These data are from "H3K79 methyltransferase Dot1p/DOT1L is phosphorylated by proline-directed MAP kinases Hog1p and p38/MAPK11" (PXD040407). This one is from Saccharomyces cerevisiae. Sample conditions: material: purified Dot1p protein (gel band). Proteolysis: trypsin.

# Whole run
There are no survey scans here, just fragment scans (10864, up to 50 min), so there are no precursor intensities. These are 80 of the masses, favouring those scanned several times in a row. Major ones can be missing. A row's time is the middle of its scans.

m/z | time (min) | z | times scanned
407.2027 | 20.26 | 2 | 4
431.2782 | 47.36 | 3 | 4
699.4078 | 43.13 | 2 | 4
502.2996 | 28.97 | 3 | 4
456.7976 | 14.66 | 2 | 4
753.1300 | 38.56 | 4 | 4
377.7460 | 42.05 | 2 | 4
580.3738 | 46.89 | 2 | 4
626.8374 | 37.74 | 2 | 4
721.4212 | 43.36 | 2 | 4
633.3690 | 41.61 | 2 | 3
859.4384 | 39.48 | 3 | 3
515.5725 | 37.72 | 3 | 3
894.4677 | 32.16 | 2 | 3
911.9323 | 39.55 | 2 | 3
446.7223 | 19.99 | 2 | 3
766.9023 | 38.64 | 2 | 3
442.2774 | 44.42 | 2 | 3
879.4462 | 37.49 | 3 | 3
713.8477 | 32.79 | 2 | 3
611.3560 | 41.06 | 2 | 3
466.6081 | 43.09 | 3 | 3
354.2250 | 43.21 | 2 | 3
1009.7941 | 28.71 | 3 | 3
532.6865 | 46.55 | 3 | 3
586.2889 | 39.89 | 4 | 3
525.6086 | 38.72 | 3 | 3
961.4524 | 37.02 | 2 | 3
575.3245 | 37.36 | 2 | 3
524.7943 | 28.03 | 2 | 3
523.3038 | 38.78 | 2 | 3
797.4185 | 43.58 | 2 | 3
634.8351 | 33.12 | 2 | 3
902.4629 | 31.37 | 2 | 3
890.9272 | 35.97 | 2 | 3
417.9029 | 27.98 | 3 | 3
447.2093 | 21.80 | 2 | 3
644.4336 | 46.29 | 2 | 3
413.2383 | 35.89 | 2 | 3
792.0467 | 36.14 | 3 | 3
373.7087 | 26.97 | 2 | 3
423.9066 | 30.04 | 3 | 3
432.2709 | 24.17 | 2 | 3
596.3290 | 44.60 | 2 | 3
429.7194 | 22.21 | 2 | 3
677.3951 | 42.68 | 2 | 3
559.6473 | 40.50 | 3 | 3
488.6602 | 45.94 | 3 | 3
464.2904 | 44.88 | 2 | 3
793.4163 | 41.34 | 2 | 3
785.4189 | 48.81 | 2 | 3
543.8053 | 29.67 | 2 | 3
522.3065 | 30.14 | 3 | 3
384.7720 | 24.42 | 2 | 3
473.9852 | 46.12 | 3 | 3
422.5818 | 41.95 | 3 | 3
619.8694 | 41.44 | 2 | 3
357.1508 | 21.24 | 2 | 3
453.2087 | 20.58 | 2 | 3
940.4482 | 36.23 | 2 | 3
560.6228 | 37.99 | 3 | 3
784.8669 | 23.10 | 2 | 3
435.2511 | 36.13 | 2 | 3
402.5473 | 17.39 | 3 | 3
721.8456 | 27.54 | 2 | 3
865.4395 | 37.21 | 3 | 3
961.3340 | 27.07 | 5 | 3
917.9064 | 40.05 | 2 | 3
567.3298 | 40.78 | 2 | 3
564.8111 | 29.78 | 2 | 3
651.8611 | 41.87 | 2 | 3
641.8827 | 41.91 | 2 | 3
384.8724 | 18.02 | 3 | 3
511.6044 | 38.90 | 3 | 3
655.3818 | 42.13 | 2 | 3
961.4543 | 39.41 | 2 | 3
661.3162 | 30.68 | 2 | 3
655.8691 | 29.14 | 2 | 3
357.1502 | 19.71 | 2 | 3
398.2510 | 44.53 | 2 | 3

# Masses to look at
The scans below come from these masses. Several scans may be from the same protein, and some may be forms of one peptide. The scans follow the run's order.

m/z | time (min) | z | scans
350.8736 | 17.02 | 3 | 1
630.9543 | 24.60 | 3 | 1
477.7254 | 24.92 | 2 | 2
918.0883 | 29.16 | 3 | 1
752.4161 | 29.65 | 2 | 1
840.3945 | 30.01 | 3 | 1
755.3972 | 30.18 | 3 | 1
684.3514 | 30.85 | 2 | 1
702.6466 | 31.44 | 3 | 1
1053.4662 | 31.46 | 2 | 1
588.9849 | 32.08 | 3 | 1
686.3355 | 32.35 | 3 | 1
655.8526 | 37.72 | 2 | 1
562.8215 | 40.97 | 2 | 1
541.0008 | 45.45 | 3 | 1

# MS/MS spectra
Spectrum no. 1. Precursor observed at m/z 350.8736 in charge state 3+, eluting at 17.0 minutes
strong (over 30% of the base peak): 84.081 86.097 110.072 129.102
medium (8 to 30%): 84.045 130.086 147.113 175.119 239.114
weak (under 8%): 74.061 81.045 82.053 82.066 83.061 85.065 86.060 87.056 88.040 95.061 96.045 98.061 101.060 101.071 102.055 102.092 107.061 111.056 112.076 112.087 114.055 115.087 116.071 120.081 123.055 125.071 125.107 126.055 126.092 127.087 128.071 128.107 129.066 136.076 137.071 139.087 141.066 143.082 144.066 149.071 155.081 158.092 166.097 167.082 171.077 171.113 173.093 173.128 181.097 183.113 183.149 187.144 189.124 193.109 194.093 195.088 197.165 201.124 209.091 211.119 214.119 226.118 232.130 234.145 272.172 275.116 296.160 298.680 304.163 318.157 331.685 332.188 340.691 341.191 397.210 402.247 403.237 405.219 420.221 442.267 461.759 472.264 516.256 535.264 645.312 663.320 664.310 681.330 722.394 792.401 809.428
Fragment matches:
m/z 74.061: y1++
m/z 84.045: imm(Q-NH3)
m/z 84.081: imm(K-NH3)
m/z 86.097: imm(L/I)
m/z 101.071: imm(Q)
m/z 112.087: imm(R-NH3)
m/z 129.102: y1-H2O
m/z 130.086: y1-NH3
m/z 136.076: imm(Y)
m/z 147.113: y1
m/z 298.680: b5-NH3++
m/z 405.219: y6++
m/z 420.221: y3-H2O
m/z 461.759: y7++
m/z 535.264: internal-SQRY
m/z 722.394: y5
m/z 792.401: y6-NH3
m/z 809.428: y6
Suggested sequence: KISQRYQK [55%]
Protein: Alpha-S2-casein (CSN1S2, P02663, Bos taurus), a common contaminant, if the peptide is right

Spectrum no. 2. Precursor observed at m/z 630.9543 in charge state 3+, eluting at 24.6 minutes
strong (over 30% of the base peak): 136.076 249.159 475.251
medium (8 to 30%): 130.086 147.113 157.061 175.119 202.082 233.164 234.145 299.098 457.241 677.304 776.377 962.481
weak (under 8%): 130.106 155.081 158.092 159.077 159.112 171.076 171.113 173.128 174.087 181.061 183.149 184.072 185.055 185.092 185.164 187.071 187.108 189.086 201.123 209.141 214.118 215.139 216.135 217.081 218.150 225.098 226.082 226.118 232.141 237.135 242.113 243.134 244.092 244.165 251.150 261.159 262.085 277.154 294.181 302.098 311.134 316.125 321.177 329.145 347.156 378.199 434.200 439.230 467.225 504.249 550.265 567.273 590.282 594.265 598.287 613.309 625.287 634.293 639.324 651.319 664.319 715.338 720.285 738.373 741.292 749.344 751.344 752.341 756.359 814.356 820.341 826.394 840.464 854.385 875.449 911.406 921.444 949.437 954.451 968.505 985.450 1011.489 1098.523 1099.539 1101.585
Fragment matches:
m/z 130.086: y1-NH3
m/z 147.113: y1
m/z 155.081: internal-PG
m/z 159.112: internal-SV-CO
m/z 174.087: a2
m/z 184.072: b2-H2O
m/z 185.055: b2-NH3
m/z 187.108: internal-SV
m/z 189.086: internal-TD-CO
m/z 202.082: b2
m/z 216.135: y2-H2O
m/z 217.081: internal-TD
m/z 225.098: internal-HS
m/z 234.145: y2
m/z 242.113: internal-PGS
m/z 251.150: internal-LH
m/z 262.085: internal-NM[Oxidation]
m/z 299.098: b3-NH3
m/z 316.125: b3
m/z 321.177: y3
m/z 329.145: internal-PGSS
m/z 378.199: y4
m/z 457.241: y5-H2O
m/z 467.225: internal-TDLH
m/z 475.251: y5
m/z 550.265: y11++
m/z 590.282: y6
m/z 625.287: parent-NH3+++
m/z 664.319: y13++
m/z 677.304: y7
m/z 776.377: y8
m/z 875.449: y9
m/z 962.481: y10
m/z 1099.539: y11
Suggested sequence: SNNM[Oxidation]TDLHSVVSDPGSSK [99%]
Protein: Putative transcription factor SEF1 (SEF1, P34228)

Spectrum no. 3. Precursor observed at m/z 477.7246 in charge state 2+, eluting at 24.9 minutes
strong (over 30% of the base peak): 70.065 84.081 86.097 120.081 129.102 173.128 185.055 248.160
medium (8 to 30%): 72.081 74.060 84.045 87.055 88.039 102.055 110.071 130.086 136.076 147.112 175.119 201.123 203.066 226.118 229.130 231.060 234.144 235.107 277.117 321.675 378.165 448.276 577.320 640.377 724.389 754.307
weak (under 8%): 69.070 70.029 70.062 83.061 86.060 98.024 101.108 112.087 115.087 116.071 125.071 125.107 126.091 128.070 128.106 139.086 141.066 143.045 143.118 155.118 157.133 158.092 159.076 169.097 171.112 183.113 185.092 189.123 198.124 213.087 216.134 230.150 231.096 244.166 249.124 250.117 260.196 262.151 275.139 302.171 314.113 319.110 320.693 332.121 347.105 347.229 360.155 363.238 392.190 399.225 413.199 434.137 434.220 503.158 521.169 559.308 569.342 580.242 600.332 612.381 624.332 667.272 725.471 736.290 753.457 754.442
Fragment matches:
m/z 72.081: imm(V)
m/z 74.060: imm(T)
m/z 84.045: imm(E-H2O)
m/z 84.081: imm(K-NH3)
m/z 88.039: a1
m/z 101.108: imm(K)
m/z 102.055: imm(E)
m/z 120.081: imm(F)
m/z 129.102: y1-H2O
m/z 130.086: y1-NH3
m/z 147.112: y1
m/z 203.066: a2
m/z 230.150: y2-H2O
m/z 231.060: b2
m/z 248.160: y2
m/z 302.171: internal-TVT
m/z 347.229: y3
m/z 360.155: internal-FET-H2O
m/z 378.165: internal-FET
m/z 448.276: y4
m/z 559.308: y5-H2O
m/z 577.320: y5
m/z 724.389: y6
Suggested sequence: DDFETVTK [99%]
Protein: Putative transcription factor SEF1 (SEF1, P34228)

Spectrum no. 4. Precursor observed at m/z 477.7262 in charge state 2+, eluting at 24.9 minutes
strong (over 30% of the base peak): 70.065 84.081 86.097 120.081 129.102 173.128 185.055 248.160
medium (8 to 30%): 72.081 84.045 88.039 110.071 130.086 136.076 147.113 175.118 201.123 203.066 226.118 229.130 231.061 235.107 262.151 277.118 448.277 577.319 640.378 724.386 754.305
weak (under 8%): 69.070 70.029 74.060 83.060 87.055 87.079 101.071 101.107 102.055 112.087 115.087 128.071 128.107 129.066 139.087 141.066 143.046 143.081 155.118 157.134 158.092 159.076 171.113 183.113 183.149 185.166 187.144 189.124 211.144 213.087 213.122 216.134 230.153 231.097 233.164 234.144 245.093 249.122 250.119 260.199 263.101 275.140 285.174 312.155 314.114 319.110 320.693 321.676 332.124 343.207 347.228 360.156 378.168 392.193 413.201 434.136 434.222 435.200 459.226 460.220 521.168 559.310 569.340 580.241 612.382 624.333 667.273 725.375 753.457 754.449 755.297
The same precursor as scan 3 and at about the same time. Recurring here: that scan's b2, y1, y2, y3, y4, y5 and y6.
Fragment matches:
m/z 72.081: imm(V)
m/z 74.060: imm(T)
m/z 84.045: imm(E-H2O)
m/z 84.081: imm(K-NH3)
m/z 88.039: a1
m/z 101.107: imm(K)
m/z 102.055: imm(E)
m/z 120.081: imm(F)
m/z 129.102: y1-H2O
m/z 130.086: y1-NH3
m/z 147.113: y1
m/z 203.066: a2
m/z 231.061: b2
m/z 248.160: y2
m/z 347.228: y3
m/z 360.156: internal-FET-H2O
m/z 378.168: internal-FET
m/z 448.277: y4
m/z 559.310: y5-H2O
m/z 577.319: y5
m/z 724.386: y6
Suggested sequence: DDFETVTK [99%]
Protein: Putative transcription factor SEF1 (SEF1, P34228)

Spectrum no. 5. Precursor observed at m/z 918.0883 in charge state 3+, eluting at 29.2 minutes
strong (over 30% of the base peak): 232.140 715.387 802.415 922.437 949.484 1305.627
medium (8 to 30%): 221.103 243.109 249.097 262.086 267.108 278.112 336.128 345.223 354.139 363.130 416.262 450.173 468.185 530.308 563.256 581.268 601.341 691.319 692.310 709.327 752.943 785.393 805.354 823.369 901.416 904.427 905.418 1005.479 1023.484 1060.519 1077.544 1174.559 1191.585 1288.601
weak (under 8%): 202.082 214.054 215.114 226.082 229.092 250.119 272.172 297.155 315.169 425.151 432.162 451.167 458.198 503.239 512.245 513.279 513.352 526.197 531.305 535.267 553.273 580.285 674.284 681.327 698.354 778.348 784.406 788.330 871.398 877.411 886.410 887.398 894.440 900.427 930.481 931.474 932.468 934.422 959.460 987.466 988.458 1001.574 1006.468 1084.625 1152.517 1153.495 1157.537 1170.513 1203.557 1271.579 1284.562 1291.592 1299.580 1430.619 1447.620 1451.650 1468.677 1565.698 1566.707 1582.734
Fragment matches:
m/z 202.082: internal-SN
m/z 215.114: y2-NH3
m/z 226.082: b4-NH3++
m/z 229.092: internal-NN
m/z 232.140: y2
m/z 243.109: internal-QN
m/z 249.097: b2-H2O
m/z 250.119: internal-NY-CO
m/z 262.086: internal-M[Oxidation]N
m/z 267.108: b2
m/z 278.112: internal-NY
m/z 336.128: b3-H2O
m/z 345.223: y3
m/z 354.139: b3
m/z 363.130: internal-TM[Oxidation]N
m/z 416.262: y4
m/z 425.151: internal-M[Oxidation]NY
m/z 450.173: b4-H2O
m/z 468.185: b4
m/z 503.239: b9-H2O++
m/z 512.245: b9++
m/z 513.279: y5-NH3
m/z 526.197: internal-TM[Oxidation]NY
m/z 530.308: y5
m/z 553.273: a5
m/z 563.256: b5-H2O
m/z 581.268: b5
m/z 601.341: y6
m/z 681.327: a6
m/z 691.319: b6-H2O
m/z 698.354: y7-NH3
m/z 709.327: b6
m/z 715.387: y7
m/z 784.406: y8-H2O
m/z 785.393: y8-NH3
m/z 802.415: y8
m/z 805.354: b7-H2O
m/z 823.369: b7
m/z 894.440: a8
m/z 904.427: b8-H2O
m/z 905.418: b8-NH3
m/z 922.437: b8
m/z 931.474: y9-H2O
m/z 949.484: y9
m/z 1005.479: b9-H2O
m/z 1023.484: b9
m/z 1060.519: y10-NH3
m/z 1077.544: y10
m/z 1152.517: b10-H2O
m/z 1153.495: b10-NH3
m/z 1170.513: b10
m/z 1174.559: y11-NH3
m/z 1191.585: y11
m/z 1284.562: b11
m/z 1288.601: y12-NH3
m/z 1305.627: y12
m/z 1447.620: b12
m/z 1565.698: y14-NH3
m/z 1566.707: y14-NH3 M+1
m/z 1582.734: y14
Suggested sequence: EHSNLQNVTM[Oxidation]NYNNQFSNANAIGR [99%]
Protein: Putative transcription factor SEF1 (SEF1, P34228)

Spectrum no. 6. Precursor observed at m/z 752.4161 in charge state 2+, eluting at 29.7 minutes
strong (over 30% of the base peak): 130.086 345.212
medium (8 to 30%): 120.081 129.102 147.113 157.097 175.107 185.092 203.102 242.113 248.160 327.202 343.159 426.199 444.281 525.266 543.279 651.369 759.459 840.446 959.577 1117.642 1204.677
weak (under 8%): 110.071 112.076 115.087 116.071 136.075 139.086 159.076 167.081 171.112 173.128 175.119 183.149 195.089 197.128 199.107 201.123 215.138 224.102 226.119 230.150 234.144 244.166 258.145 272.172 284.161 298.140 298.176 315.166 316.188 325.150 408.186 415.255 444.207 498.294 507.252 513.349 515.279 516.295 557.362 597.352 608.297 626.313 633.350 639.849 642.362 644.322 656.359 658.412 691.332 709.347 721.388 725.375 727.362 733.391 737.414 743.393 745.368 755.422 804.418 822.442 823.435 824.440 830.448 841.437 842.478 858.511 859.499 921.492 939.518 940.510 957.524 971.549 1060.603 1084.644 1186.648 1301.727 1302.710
Fragment matches:
m/z 129.102: y1-H2O
m/z 130.086: y1-NH3
m/z 147.113: y1
m/z 159.076: internal-GT
m/z 171.112: internal-TP-CO
m/z 173.128: internal-TV-CO
m/z 175.107: a2
m/z 185.092: b2-H2O
m/z 197.128: internal-VP
m/z 199.107: internal-TP
m/z 201.123: internal-TV
m/z 203.102: b2
m/z 215.138: internal-TL
m/z 224.102: internal-PSG-H2O
m/z 230.150: y2-H2O
m/z 242.113: internal-PSG
m/z 248.160: y2
m/z 298.176: internal-VPT
m/z 316.188: internal-TTL
m/z 327.202: y3-H2O
m/z 343.159: internal-TPSG
m/z 345.212: y3
m/z 415.255: internal-VTTL
m/z 426.199: b5-H2O
m/z 444.207: b5
m/z 444.281: y4
m/z 543.279: internal-PSGTTV
m/z 557.362: y5
m/z 642.362: y13-H2O++
m/z 651.369: y13++
m/z 658.412: y6
m/z 727.362: b8-H2O
m/z 745.368: b8
m/z 759.459: y7
m/z 959.577: y9
m/z 1117.642: y11
m/z 1204.677: y12
m/z 1301.727: y13
Suggested sequence: TTPSGTTVTTLVPTK [99%]
Protein: Putative transcription factor SEF1 (SEF1, P34228)

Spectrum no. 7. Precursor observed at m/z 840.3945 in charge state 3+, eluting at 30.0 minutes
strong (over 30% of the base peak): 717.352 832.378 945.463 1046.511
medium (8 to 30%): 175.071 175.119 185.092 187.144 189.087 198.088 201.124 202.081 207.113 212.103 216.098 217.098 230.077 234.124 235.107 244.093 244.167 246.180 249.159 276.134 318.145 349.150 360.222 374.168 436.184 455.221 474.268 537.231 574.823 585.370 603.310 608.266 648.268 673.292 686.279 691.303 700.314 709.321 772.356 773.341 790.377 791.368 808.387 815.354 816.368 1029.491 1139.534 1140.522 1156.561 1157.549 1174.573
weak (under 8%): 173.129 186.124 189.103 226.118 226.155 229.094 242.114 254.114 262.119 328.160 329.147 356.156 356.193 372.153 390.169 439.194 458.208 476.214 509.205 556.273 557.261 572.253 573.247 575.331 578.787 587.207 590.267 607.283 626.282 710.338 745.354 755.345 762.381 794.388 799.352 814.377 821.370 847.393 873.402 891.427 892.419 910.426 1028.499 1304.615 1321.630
Fragment matches:
m/z 173.129: internal-TV-CO
m/z 175.071: internal-SS
m/z 189.087: internal-ST
m/z 198.088: internal-TN-H2O
m/z 201.124: internal-TV
m/z 202.081: internal-SN
m/z 207.113: a2
m/z 216.098: internal-TN
m/z 217.098: b2-H2O
m/z 229.094: internal-NN
m/z 230.077: internal-DN
m/z 234.124: internal-NF-CO
m/z 235.107: b2
m/z 244.093: internal-NE
m/z 246.180: y2
m/z 262.119: internal-NF
m/z 276.134: internal-FQ
m/z 318.145: b3-H2O
m/z 328.160: internal-NNV
m/z 349.150: internal-SNF
m/z 360.222: y3
m/z 374.168: internal-TGTN
m/z 436.184: internal-SSNF
m/z 474.268: y4
m/z 476.214: b5-H2O
m/z 578.787: y10-H2O++
m/z 590.267: b6-H2O
m/z 603.310: y5
m/z 608.266: b6
m/z 691.303: b7-H2O
m/z 700.314: y6-NH3
m/z 709.321: b7
m/z 717.352: y6
m/z 790.377: b8-H2O
m/z 791.368: b8-NH3
m/z 808.387: b8
m/z 814.377: y7-H2O
m/z 815.354: y7-NH3
m/z 832.378: y7
m/z 847.393: y15-NH3++
m/z 891.427: b9-H2O
m/z 892.419: b9-NH3
m/z 945.463: y8
m/z 1028.499: y9-H2O
m/z 1029.491: y9-NH3
m/z 1046.511: y9
m/z 1156.561: y10-H2O
m/z 1157.549: y10-NH3
m/z 1174.573: y10
m/z 1304.615: y11-NH3
m/z 1321.630: y11
Suggested sequence: FSTGTNTVTSSNFQTIDNENNVK with an M+1 precursor [98%]
Protein: Putative transcription factor SEF1 (SEF1, P34228)

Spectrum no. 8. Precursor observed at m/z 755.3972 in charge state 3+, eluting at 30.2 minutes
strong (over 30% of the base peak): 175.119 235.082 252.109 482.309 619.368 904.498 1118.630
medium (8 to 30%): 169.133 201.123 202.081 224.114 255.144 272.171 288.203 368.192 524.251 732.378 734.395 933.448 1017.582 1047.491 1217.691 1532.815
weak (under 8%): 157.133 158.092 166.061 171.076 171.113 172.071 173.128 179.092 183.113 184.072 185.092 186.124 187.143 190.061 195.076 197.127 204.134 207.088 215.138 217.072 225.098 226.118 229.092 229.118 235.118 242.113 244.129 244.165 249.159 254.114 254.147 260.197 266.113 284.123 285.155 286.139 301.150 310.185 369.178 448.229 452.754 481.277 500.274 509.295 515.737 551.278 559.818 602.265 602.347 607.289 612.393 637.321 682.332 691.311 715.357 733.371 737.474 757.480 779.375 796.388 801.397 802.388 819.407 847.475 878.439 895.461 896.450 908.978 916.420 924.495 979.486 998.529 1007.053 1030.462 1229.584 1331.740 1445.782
Fragment matches:
m/z 158.092: y1-NH3
m/z 169.133: internal-PV-CO
m/z 171.113: internal-LG
m/z 172.071: internal-GN
m/z 173.128: internal-LS-CO
m/z 175.119: y1
m/z 183.113: internal-LS-H2O
m/z 184.072: internal-SN-H2O
m/z 187.143: internal-TL-CO
m/z 197.127: internal-PV
m/z 201.123: internal-LS
m/z 202.081: internal-SN
m/z 215.138: internal-TL
m/z 224.114: a2
m/z 229.092: internal-NN
m/z 229.118: internal-ID
m/z 235.082: b2-NH3
m/z 235.118: internal-HP
m/z 252.109: b2
m/z 254.147: internal-PVG
m/z 255.144: y2-NH3
m/z 272.171: y2
m/z 285.155: internal-GNL
m/z 286.139: internal-GID
m/z 310.185: y5++
m/z 368.192: internal-PVGN
m/z 448.229: b4
m/z 452.754: y8++
m/z 481.277: internal-PVGNL
m/z 482.309: y4
m/z 509.295: y9++
m/z 515.737: b10-NH3++
m/z 524.251: b10++
m/z 559.818: y10++
m/z 602.265: b6-NH3
m/z 619.368: y5
m/z 715.357: b7-NH3
m/z 732.378: b7
m/z 734.395: y6
m/z 801.397: b8-H2O
m/z 802.388: b8-NH3
m/z 819.407: b8
m/z 847.475: y7
m/z 904.498: y8
m/z 908.978: y17++
m/z 916.420: b9-NH3
m/z 933.448: b9
m/z 998.529: y19-NH3++
m/z 1007.053: y19++
m/z 1017.582: y9
m/z 1030.462: b10-NH3
m/z 1047.491: b10
m/z 1118.630: y10
m/z 1217.691: y11
m/z 1331.740: y12
m/z 1445.782: y13
m/z 1532.815: y14
Suggested sequence: NHPVGNLSNNVTLGIDHPIPR [90%]
Protein: Putative transcription factor SEF1 (SEF1, P34228)

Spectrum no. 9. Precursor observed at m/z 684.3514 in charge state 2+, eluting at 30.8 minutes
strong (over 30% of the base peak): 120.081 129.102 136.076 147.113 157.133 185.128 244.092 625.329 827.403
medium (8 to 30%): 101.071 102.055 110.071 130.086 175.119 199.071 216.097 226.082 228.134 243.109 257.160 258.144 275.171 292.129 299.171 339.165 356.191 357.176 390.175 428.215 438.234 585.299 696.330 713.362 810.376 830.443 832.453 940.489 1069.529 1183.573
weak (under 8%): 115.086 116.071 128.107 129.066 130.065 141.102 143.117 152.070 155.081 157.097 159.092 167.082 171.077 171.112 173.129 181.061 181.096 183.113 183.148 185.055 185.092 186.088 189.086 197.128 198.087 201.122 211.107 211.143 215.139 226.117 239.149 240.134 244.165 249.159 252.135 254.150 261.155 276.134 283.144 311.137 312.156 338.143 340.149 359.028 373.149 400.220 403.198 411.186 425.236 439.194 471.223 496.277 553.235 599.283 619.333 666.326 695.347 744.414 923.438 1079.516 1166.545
Fragment matches:
m/z 101.071: imm(Q)
m/z 102.055: imm(E)
m/z 120.081: imm(F)
m/z 129.102: y1-H2O
m/z 130.086: y1-NH3
m/z 136.076: imm(Y)
m/z 147.113: y1
m/z 157.133: a2
m/z 185.128: b2
m/z 216.097: internal-NE-CO
m/z 226.082: internal-NE-H2O
m/z 228.134: internal-LN
m/z 243.109: internal-NQ
m/z 244.092: internal-NE
m/z 257.160: y2-H2O
m/z 258.144: y2-NH3
m/z 275.171: y2
m/z 276.134: internal-QF
m/z 283.144: internal-FY-CO
m/z 292.129: internal-YQ
m/z 299.171: b3
m/z 311.137: internal-FY
m/z 339.165: internal-LNE-H2O
m/z 356.191: internal-INQ
m/z 357.176: internal-LNE
m/z 390.175: internal-NQF
m/z 400.220: a4
m/z 411.186: b4-NH3
m/z 428.215: b4
m/z 438.234: y3
m/z 439.194: internal-QFY
m/z 471.223: internal-NEIN
m/z 553.235: internal-NQFY
m/z 585.299: y4
m/z 696.330: y5-NH3
m/z 713.362: y5
m/z 810.376: y6-NH3
m/z 827.403: y6
m/z 940.489: y7
m/z 1069.529: y8
m/z 1166.545: y9-NH3
m/z 1183.573: y9
Suggested sequence: ALNEINQFYQK [99%]
Protein: Alpha-S2-casein (CSN1S2, P02663, Bos taurus), a common contaminant

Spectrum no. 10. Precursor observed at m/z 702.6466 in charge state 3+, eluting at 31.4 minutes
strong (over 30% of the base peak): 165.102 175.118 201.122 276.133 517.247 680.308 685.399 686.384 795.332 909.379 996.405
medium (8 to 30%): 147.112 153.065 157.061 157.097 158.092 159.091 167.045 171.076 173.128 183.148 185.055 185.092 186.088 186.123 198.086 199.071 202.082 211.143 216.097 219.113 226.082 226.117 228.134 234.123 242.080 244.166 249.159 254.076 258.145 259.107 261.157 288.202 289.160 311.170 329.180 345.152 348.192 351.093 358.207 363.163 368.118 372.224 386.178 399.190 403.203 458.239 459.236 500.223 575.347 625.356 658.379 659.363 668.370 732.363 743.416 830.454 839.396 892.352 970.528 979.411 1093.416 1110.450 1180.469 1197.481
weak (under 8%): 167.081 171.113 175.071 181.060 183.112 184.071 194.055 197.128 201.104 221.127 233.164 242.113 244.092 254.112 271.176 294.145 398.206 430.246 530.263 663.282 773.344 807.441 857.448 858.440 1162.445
Fragment matches:
m/z 158.092: y1-NH3
m/z 175.118: y1
m/z 259.107: b2-NH3
m/z 276.133: b2
m/z 289.160: y2
m/z 311.170: internal-QSL-H2O
m/z 329.180: internal-QSL
m/z 345.152: b3-H2O
m/z 348.192: internal-SLF
m/z 363.163: b3
m/z 386.178: y3-NH3
m/z 403.203: y3
m/z 458.239: b4-H2O
m/z 500.223: y4-NH3
m/z 517.247: y4
m/z 663.282: y5-NH3
m/z 680.308: y5
m/z 795.332: y6
m/z 892.352: y7-NH3
m/z 909.379: y7
m/z 996.405: y8
m/z 1093.416: y9-NH3
m/z 1110.450: y9
m/z 1197.481: y10
Suggested sequence: FQSLFANTSNSNDYNNNR [99%]
Protein: Putative transcription factor SEF1 (SEF1, P34228)

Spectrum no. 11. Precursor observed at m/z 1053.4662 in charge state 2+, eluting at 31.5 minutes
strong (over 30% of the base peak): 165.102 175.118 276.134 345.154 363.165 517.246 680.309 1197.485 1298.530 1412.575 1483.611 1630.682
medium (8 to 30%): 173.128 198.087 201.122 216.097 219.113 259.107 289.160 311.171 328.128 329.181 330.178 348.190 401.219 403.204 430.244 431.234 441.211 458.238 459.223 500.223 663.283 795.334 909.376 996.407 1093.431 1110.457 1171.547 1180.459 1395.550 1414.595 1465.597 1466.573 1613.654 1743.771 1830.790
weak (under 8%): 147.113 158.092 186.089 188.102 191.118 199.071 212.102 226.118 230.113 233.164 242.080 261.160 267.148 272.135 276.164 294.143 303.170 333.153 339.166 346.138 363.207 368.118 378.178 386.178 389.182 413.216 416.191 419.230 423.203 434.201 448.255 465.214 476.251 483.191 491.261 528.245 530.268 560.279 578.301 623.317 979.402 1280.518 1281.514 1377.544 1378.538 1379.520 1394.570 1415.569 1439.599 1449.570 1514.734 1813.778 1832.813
Same neutral mass as scan 10, in a different charge state and at about the same time. Shared peaks include that scan's y3, y4, y5, y6, y7, y8, y9 and y10.
Fragment matches:
m/z 158.092: y1-NH3
m/z 173.128: internal-SL-CO
m/z 175.118: y1
m/z 186.089: internal-AN
m/z 188.102: internal-QS-CO
m/z 191.118: internal-FA-CO
m/z 198.087: internal-QS-H2O
m/z 201.122: internal-SL
m/z 216.097: internal-QS
m/z 219.113: internal-FA
m/z 233.164: internal-LF-CO
m/z 259.107: b2-NH3
m/z 261.160: internal-LF
m/z 272.135: y2-NH3
m/z 276.134: b2
m/z 289.160: y2
m/z 311.171: internal-QSL-H2O
m/z 329.181: internal-QSL
m/z 330.178: internal-SLF-H2O
m/z 333.153: internal-FAN
m/z 345.154: b3-H2O
m/z 346.138: b3-NH3
m/z 348.190: internal-SLF
m/z 363.165: b3
m/z 386.178: y3-NH3
m/z 403.204: y3
m/z 419.230: internal-SLFA
m/z 434.201: internal-FANT
m/z 448.255: a4
m/z 458.238: b4-H2O
m/z 459.223: b4-NH3
m/z 476.251: b4
m/z 500.223: y4-NH3
m/z 517.246: y4
m/z 623.317: b5
m/z 663.283: y5-NH3
m/z 680.309: y5
m/z 795.334: y6
m/z 909.376: y7
m/z 996.407: y8
m/z 1093.431: y9-NH3
m/z 1110.457: y9
m/z 1180.459: y10-NH3
m/z 1197.485: y10
m/z 1280.518: y11-H2O
m/z 1281.514: y11-NH3
m/z 1298.530: y11
m/z 1394.570: y12-H2O
m/z 1395.550: y12-NH3
m/z 1412.575: y12
m/z 1465.597: y13-H2O
m/z 1466.573: y13-NH3
m/z 1483.611: y13
m/z 1613.654: y14-NH3
m/z 1630.682: y14
m/z 1743.771: y15
m/z 1813.778: y16-NH3
m/z 1830.790: y16
Suggested sequence: FQSLFANTSNSNDYNNNR [99%]
Protein: Putative transcription factor SEF1 (SEF1, P34228)

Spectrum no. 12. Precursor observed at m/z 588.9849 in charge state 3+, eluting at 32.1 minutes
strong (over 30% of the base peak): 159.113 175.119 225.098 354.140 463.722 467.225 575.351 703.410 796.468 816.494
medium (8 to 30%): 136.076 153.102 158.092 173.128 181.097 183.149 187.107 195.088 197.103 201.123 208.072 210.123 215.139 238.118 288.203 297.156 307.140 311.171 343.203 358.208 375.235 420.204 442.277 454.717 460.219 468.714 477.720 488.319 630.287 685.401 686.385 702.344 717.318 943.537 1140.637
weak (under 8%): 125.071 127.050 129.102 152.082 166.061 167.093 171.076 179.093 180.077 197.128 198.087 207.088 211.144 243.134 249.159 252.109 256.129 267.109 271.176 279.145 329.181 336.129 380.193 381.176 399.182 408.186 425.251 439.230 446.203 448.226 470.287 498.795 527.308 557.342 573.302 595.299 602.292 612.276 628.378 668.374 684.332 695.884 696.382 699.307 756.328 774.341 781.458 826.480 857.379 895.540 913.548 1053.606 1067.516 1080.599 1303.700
Fragment matches:
m/z 158.092: y1-NH3
m/z 159.113: a2
m/z 175.119: y1
m/z 187.107: b2
m/z 256.129: b3-H2O
m/z 271.176: y5++
m/z 288.203: y2
m/z 425.251: y4-NH3
m/z 442.277: y4
m/z 628.378: y6
m/z 695.884: y13++
m/z 696.382: y13++ M+1
m/z 702.344: b14-NH3++
m/z 796.468: y8
m/z 943.537: y9
m/z 1080.599: y10
Suggested sequence: SVSTPVNHFPASVPGLR [90%]
Protein: Putative transcription factor SEF1 (SEF1, P34228)

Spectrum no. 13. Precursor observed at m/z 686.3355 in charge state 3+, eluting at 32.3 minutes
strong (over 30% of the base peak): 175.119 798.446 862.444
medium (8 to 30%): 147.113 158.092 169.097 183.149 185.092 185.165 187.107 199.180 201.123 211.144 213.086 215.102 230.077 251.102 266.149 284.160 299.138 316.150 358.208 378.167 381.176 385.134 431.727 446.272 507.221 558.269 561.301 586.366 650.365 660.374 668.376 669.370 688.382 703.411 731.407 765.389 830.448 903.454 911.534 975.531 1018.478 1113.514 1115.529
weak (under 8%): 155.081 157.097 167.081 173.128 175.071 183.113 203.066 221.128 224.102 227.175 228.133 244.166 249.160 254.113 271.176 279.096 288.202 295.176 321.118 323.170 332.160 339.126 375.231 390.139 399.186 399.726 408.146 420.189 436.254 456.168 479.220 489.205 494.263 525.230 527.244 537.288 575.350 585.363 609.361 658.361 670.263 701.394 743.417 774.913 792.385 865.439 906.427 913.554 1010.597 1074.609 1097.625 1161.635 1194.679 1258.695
Fragment matches:
m/z 158.092: y1-NH3
m/z 175.119: y1
m/z 187.107: a2
m/z 215.102: b2
m/z 266.149: internal-PSV-H2O
m/z 284.160: internal-PSV
m/z 316.150: internal-DLS
m/z 378.167: b3
m/z 399.726: y7-CH4SO++
m/z 431.727: y7++
m/z 537.288: y4
m/z 586.366: y5-CH4SO
m/z 650.365: y5
m/z 658.361: y12++
m/z 701.394: y6-CH4SO
m/z 765.389: y6
m/z 798.446: y7-CH4SO
m/z 862.444: y7
m/z 911.534: y8-CH4SO
m/z 975.531: y8
m/z 1010.597: y9-CH4SO
m/z 1074.609: y9
m/z 1161.635: y10
m/z 1194.679: y11-CH4SO
m/z 1258.695: y11
Suggested sequence: VDYYSNGPSVIPDLSM[Oxidation]KR [99%]
Protein: Putative transcription factor SEF1 (SEF1, P34228)

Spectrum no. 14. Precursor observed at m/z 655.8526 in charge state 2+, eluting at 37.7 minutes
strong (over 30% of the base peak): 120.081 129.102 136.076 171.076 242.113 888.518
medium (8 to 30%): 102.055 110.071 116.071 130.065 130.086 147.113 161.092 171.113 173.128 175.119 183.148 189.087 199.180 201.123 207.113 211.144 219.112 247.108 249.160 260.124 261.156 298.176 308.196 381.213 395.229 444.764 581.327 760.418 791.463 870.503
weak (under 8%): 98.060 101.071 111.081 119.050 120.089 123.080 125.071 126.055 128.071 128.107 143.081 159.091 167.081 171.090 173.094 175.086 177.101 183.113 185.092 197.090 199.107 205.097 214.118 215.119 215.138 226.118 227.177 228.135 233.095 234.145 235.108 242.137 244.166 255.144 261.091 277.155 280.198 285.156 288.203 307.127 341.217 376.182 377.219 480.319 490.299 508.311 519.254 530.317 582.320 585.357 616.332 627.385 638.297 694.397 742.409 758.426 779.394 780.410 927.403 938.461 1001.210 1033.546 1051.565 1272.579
Fragment matches:
m/z 120.081: imm(F)
m/z 129.102: y1-H2O
m/z 130.086: y1-NH3
m/z 136.076: imm(Y)
m/z 147.113: y1
m/z 161.092: a2
m/z 171.076: b2-H2O
m/z 173.094: internal-TA
m/z 173.128: internal-LS-CO
m/z 183.113: internal-LS-H2O
m/z 183.148: internal-PL-CO
m/z 189.087: b2
m/z 201.123: internal-LS
m/z 207.113: internal-AY-CO
m/z 211.144: internal-PL
m/z 234.145: y2
m/z 235.108: internal-AY
m/z 242.113: b3-H2O
m/z 260.124: b3
m/z 298.176: internal-PLS
m/z 308.196: internal-PPL
m/z 381.213: y3
m/z 395.229: internal-PPLS
m/z 444.764: y8++
m/z 508.311: internal-PPLSL
m/z 581.327: y5
m/z 791.463: y7
m/z 870.503: y8-H2O
m/z 888.518: y8
Suggested sequence: STAYPPLSLFSK [99%]
Protein: Putative transcription factor SEF1 (SEF1, P34228)

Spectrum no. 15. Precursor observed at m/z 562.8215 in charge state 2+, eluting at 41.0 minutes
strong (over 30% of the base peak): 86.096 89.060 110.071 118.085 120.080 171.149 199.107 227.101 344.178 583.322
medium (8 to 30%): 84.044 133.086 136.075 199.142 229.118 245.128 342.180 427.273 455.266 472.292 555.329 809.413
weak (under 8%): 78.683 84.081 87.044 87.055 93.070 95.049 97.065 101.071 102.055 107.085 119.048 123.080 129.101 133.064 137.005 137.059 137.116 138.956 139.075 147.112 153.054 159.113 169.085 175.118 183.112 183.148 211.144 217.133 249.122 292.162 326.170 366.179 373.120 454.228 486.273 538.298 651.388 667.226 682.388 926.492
Fragment matches: none
Suggested sequence: unassigned

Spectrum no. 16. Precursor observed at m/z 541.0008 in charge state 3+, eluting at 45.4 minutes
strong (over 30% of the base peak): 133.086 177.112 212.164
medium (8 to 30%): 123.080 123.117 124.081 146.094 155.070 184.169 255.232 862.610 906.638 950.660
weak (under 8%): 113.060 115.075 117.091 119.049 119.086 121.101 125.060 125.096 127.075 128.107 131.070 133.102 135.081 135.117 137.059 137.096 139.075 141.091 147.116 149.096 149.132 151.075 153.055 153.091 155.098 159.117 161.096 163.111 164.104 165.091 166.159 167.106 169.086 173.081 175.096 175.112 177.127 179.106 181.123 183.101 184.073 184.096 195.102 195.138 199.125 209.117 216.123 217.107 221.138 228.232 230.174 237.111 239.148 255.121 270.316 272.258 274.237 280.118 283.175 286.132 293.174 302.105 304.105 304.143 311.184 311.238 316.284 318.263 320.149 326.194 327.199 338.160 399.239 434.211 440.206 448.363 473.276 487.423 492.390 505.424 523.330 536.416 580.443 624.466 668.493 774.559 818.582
Fragment matches: none
Suggested sequence: no reliable match

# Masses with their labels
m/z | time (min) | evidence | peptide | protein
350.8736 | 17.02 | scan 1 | KISQRYQK (uncertain) | CSN1S2 of Bos taurus, a contaminant, if the peptide is right
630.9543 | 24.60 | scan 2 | SNNM[Oxidation]TDLHSVVSDPGSSK | SEF1
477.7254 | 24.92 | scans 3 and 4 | DDFETVTK | SEF1
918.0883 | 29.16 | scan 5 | EHSNLQNVTM[Oxidation]NYNNQFSNANAIGR | SEF1
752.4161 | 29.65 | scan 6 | TTPSGTTVTTLVPTK | SEF1
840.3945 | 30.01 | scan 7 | FSTGTNTVTSSNFQTIDNENNVK with an M+1 precursor | SEF1
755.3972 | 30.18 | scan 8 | NHPVGNLSNNVTLGIDHPIPR | SEF1
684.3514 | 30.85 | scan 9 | ALNEINQFYQK | CSN1S2 of Bos taurus, a contaminant
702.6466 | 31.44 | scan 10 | FQSLFANTSNSNDYNNNR | SEF1
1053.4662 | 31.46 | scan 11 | FQSLFANTSNSNDYNNNR | SEF1
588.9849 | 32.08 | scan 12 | SVSTPVNHFPASVPGLR | SEF1
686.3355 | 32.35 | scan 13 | VDYYSNGPSVIPDLSM[Oxidation]KR | SEF1
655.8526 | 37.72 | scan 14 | STAYPPLSLFSK | SEF1
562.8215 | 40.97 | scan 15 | unknown | -
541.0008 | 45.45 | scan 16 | unknown | -

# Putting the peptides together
- Scans 2, 3, 4, 5, 6, 7, 8, 10, 11, 12, 13 and 14: 10 peptides of Putative transcription factor SEF1 (SEF1, P34228). These scans cover residues 837-859, 899-916, 950-1029, 1045-1074 and 1087-1109 of its 1148 residues.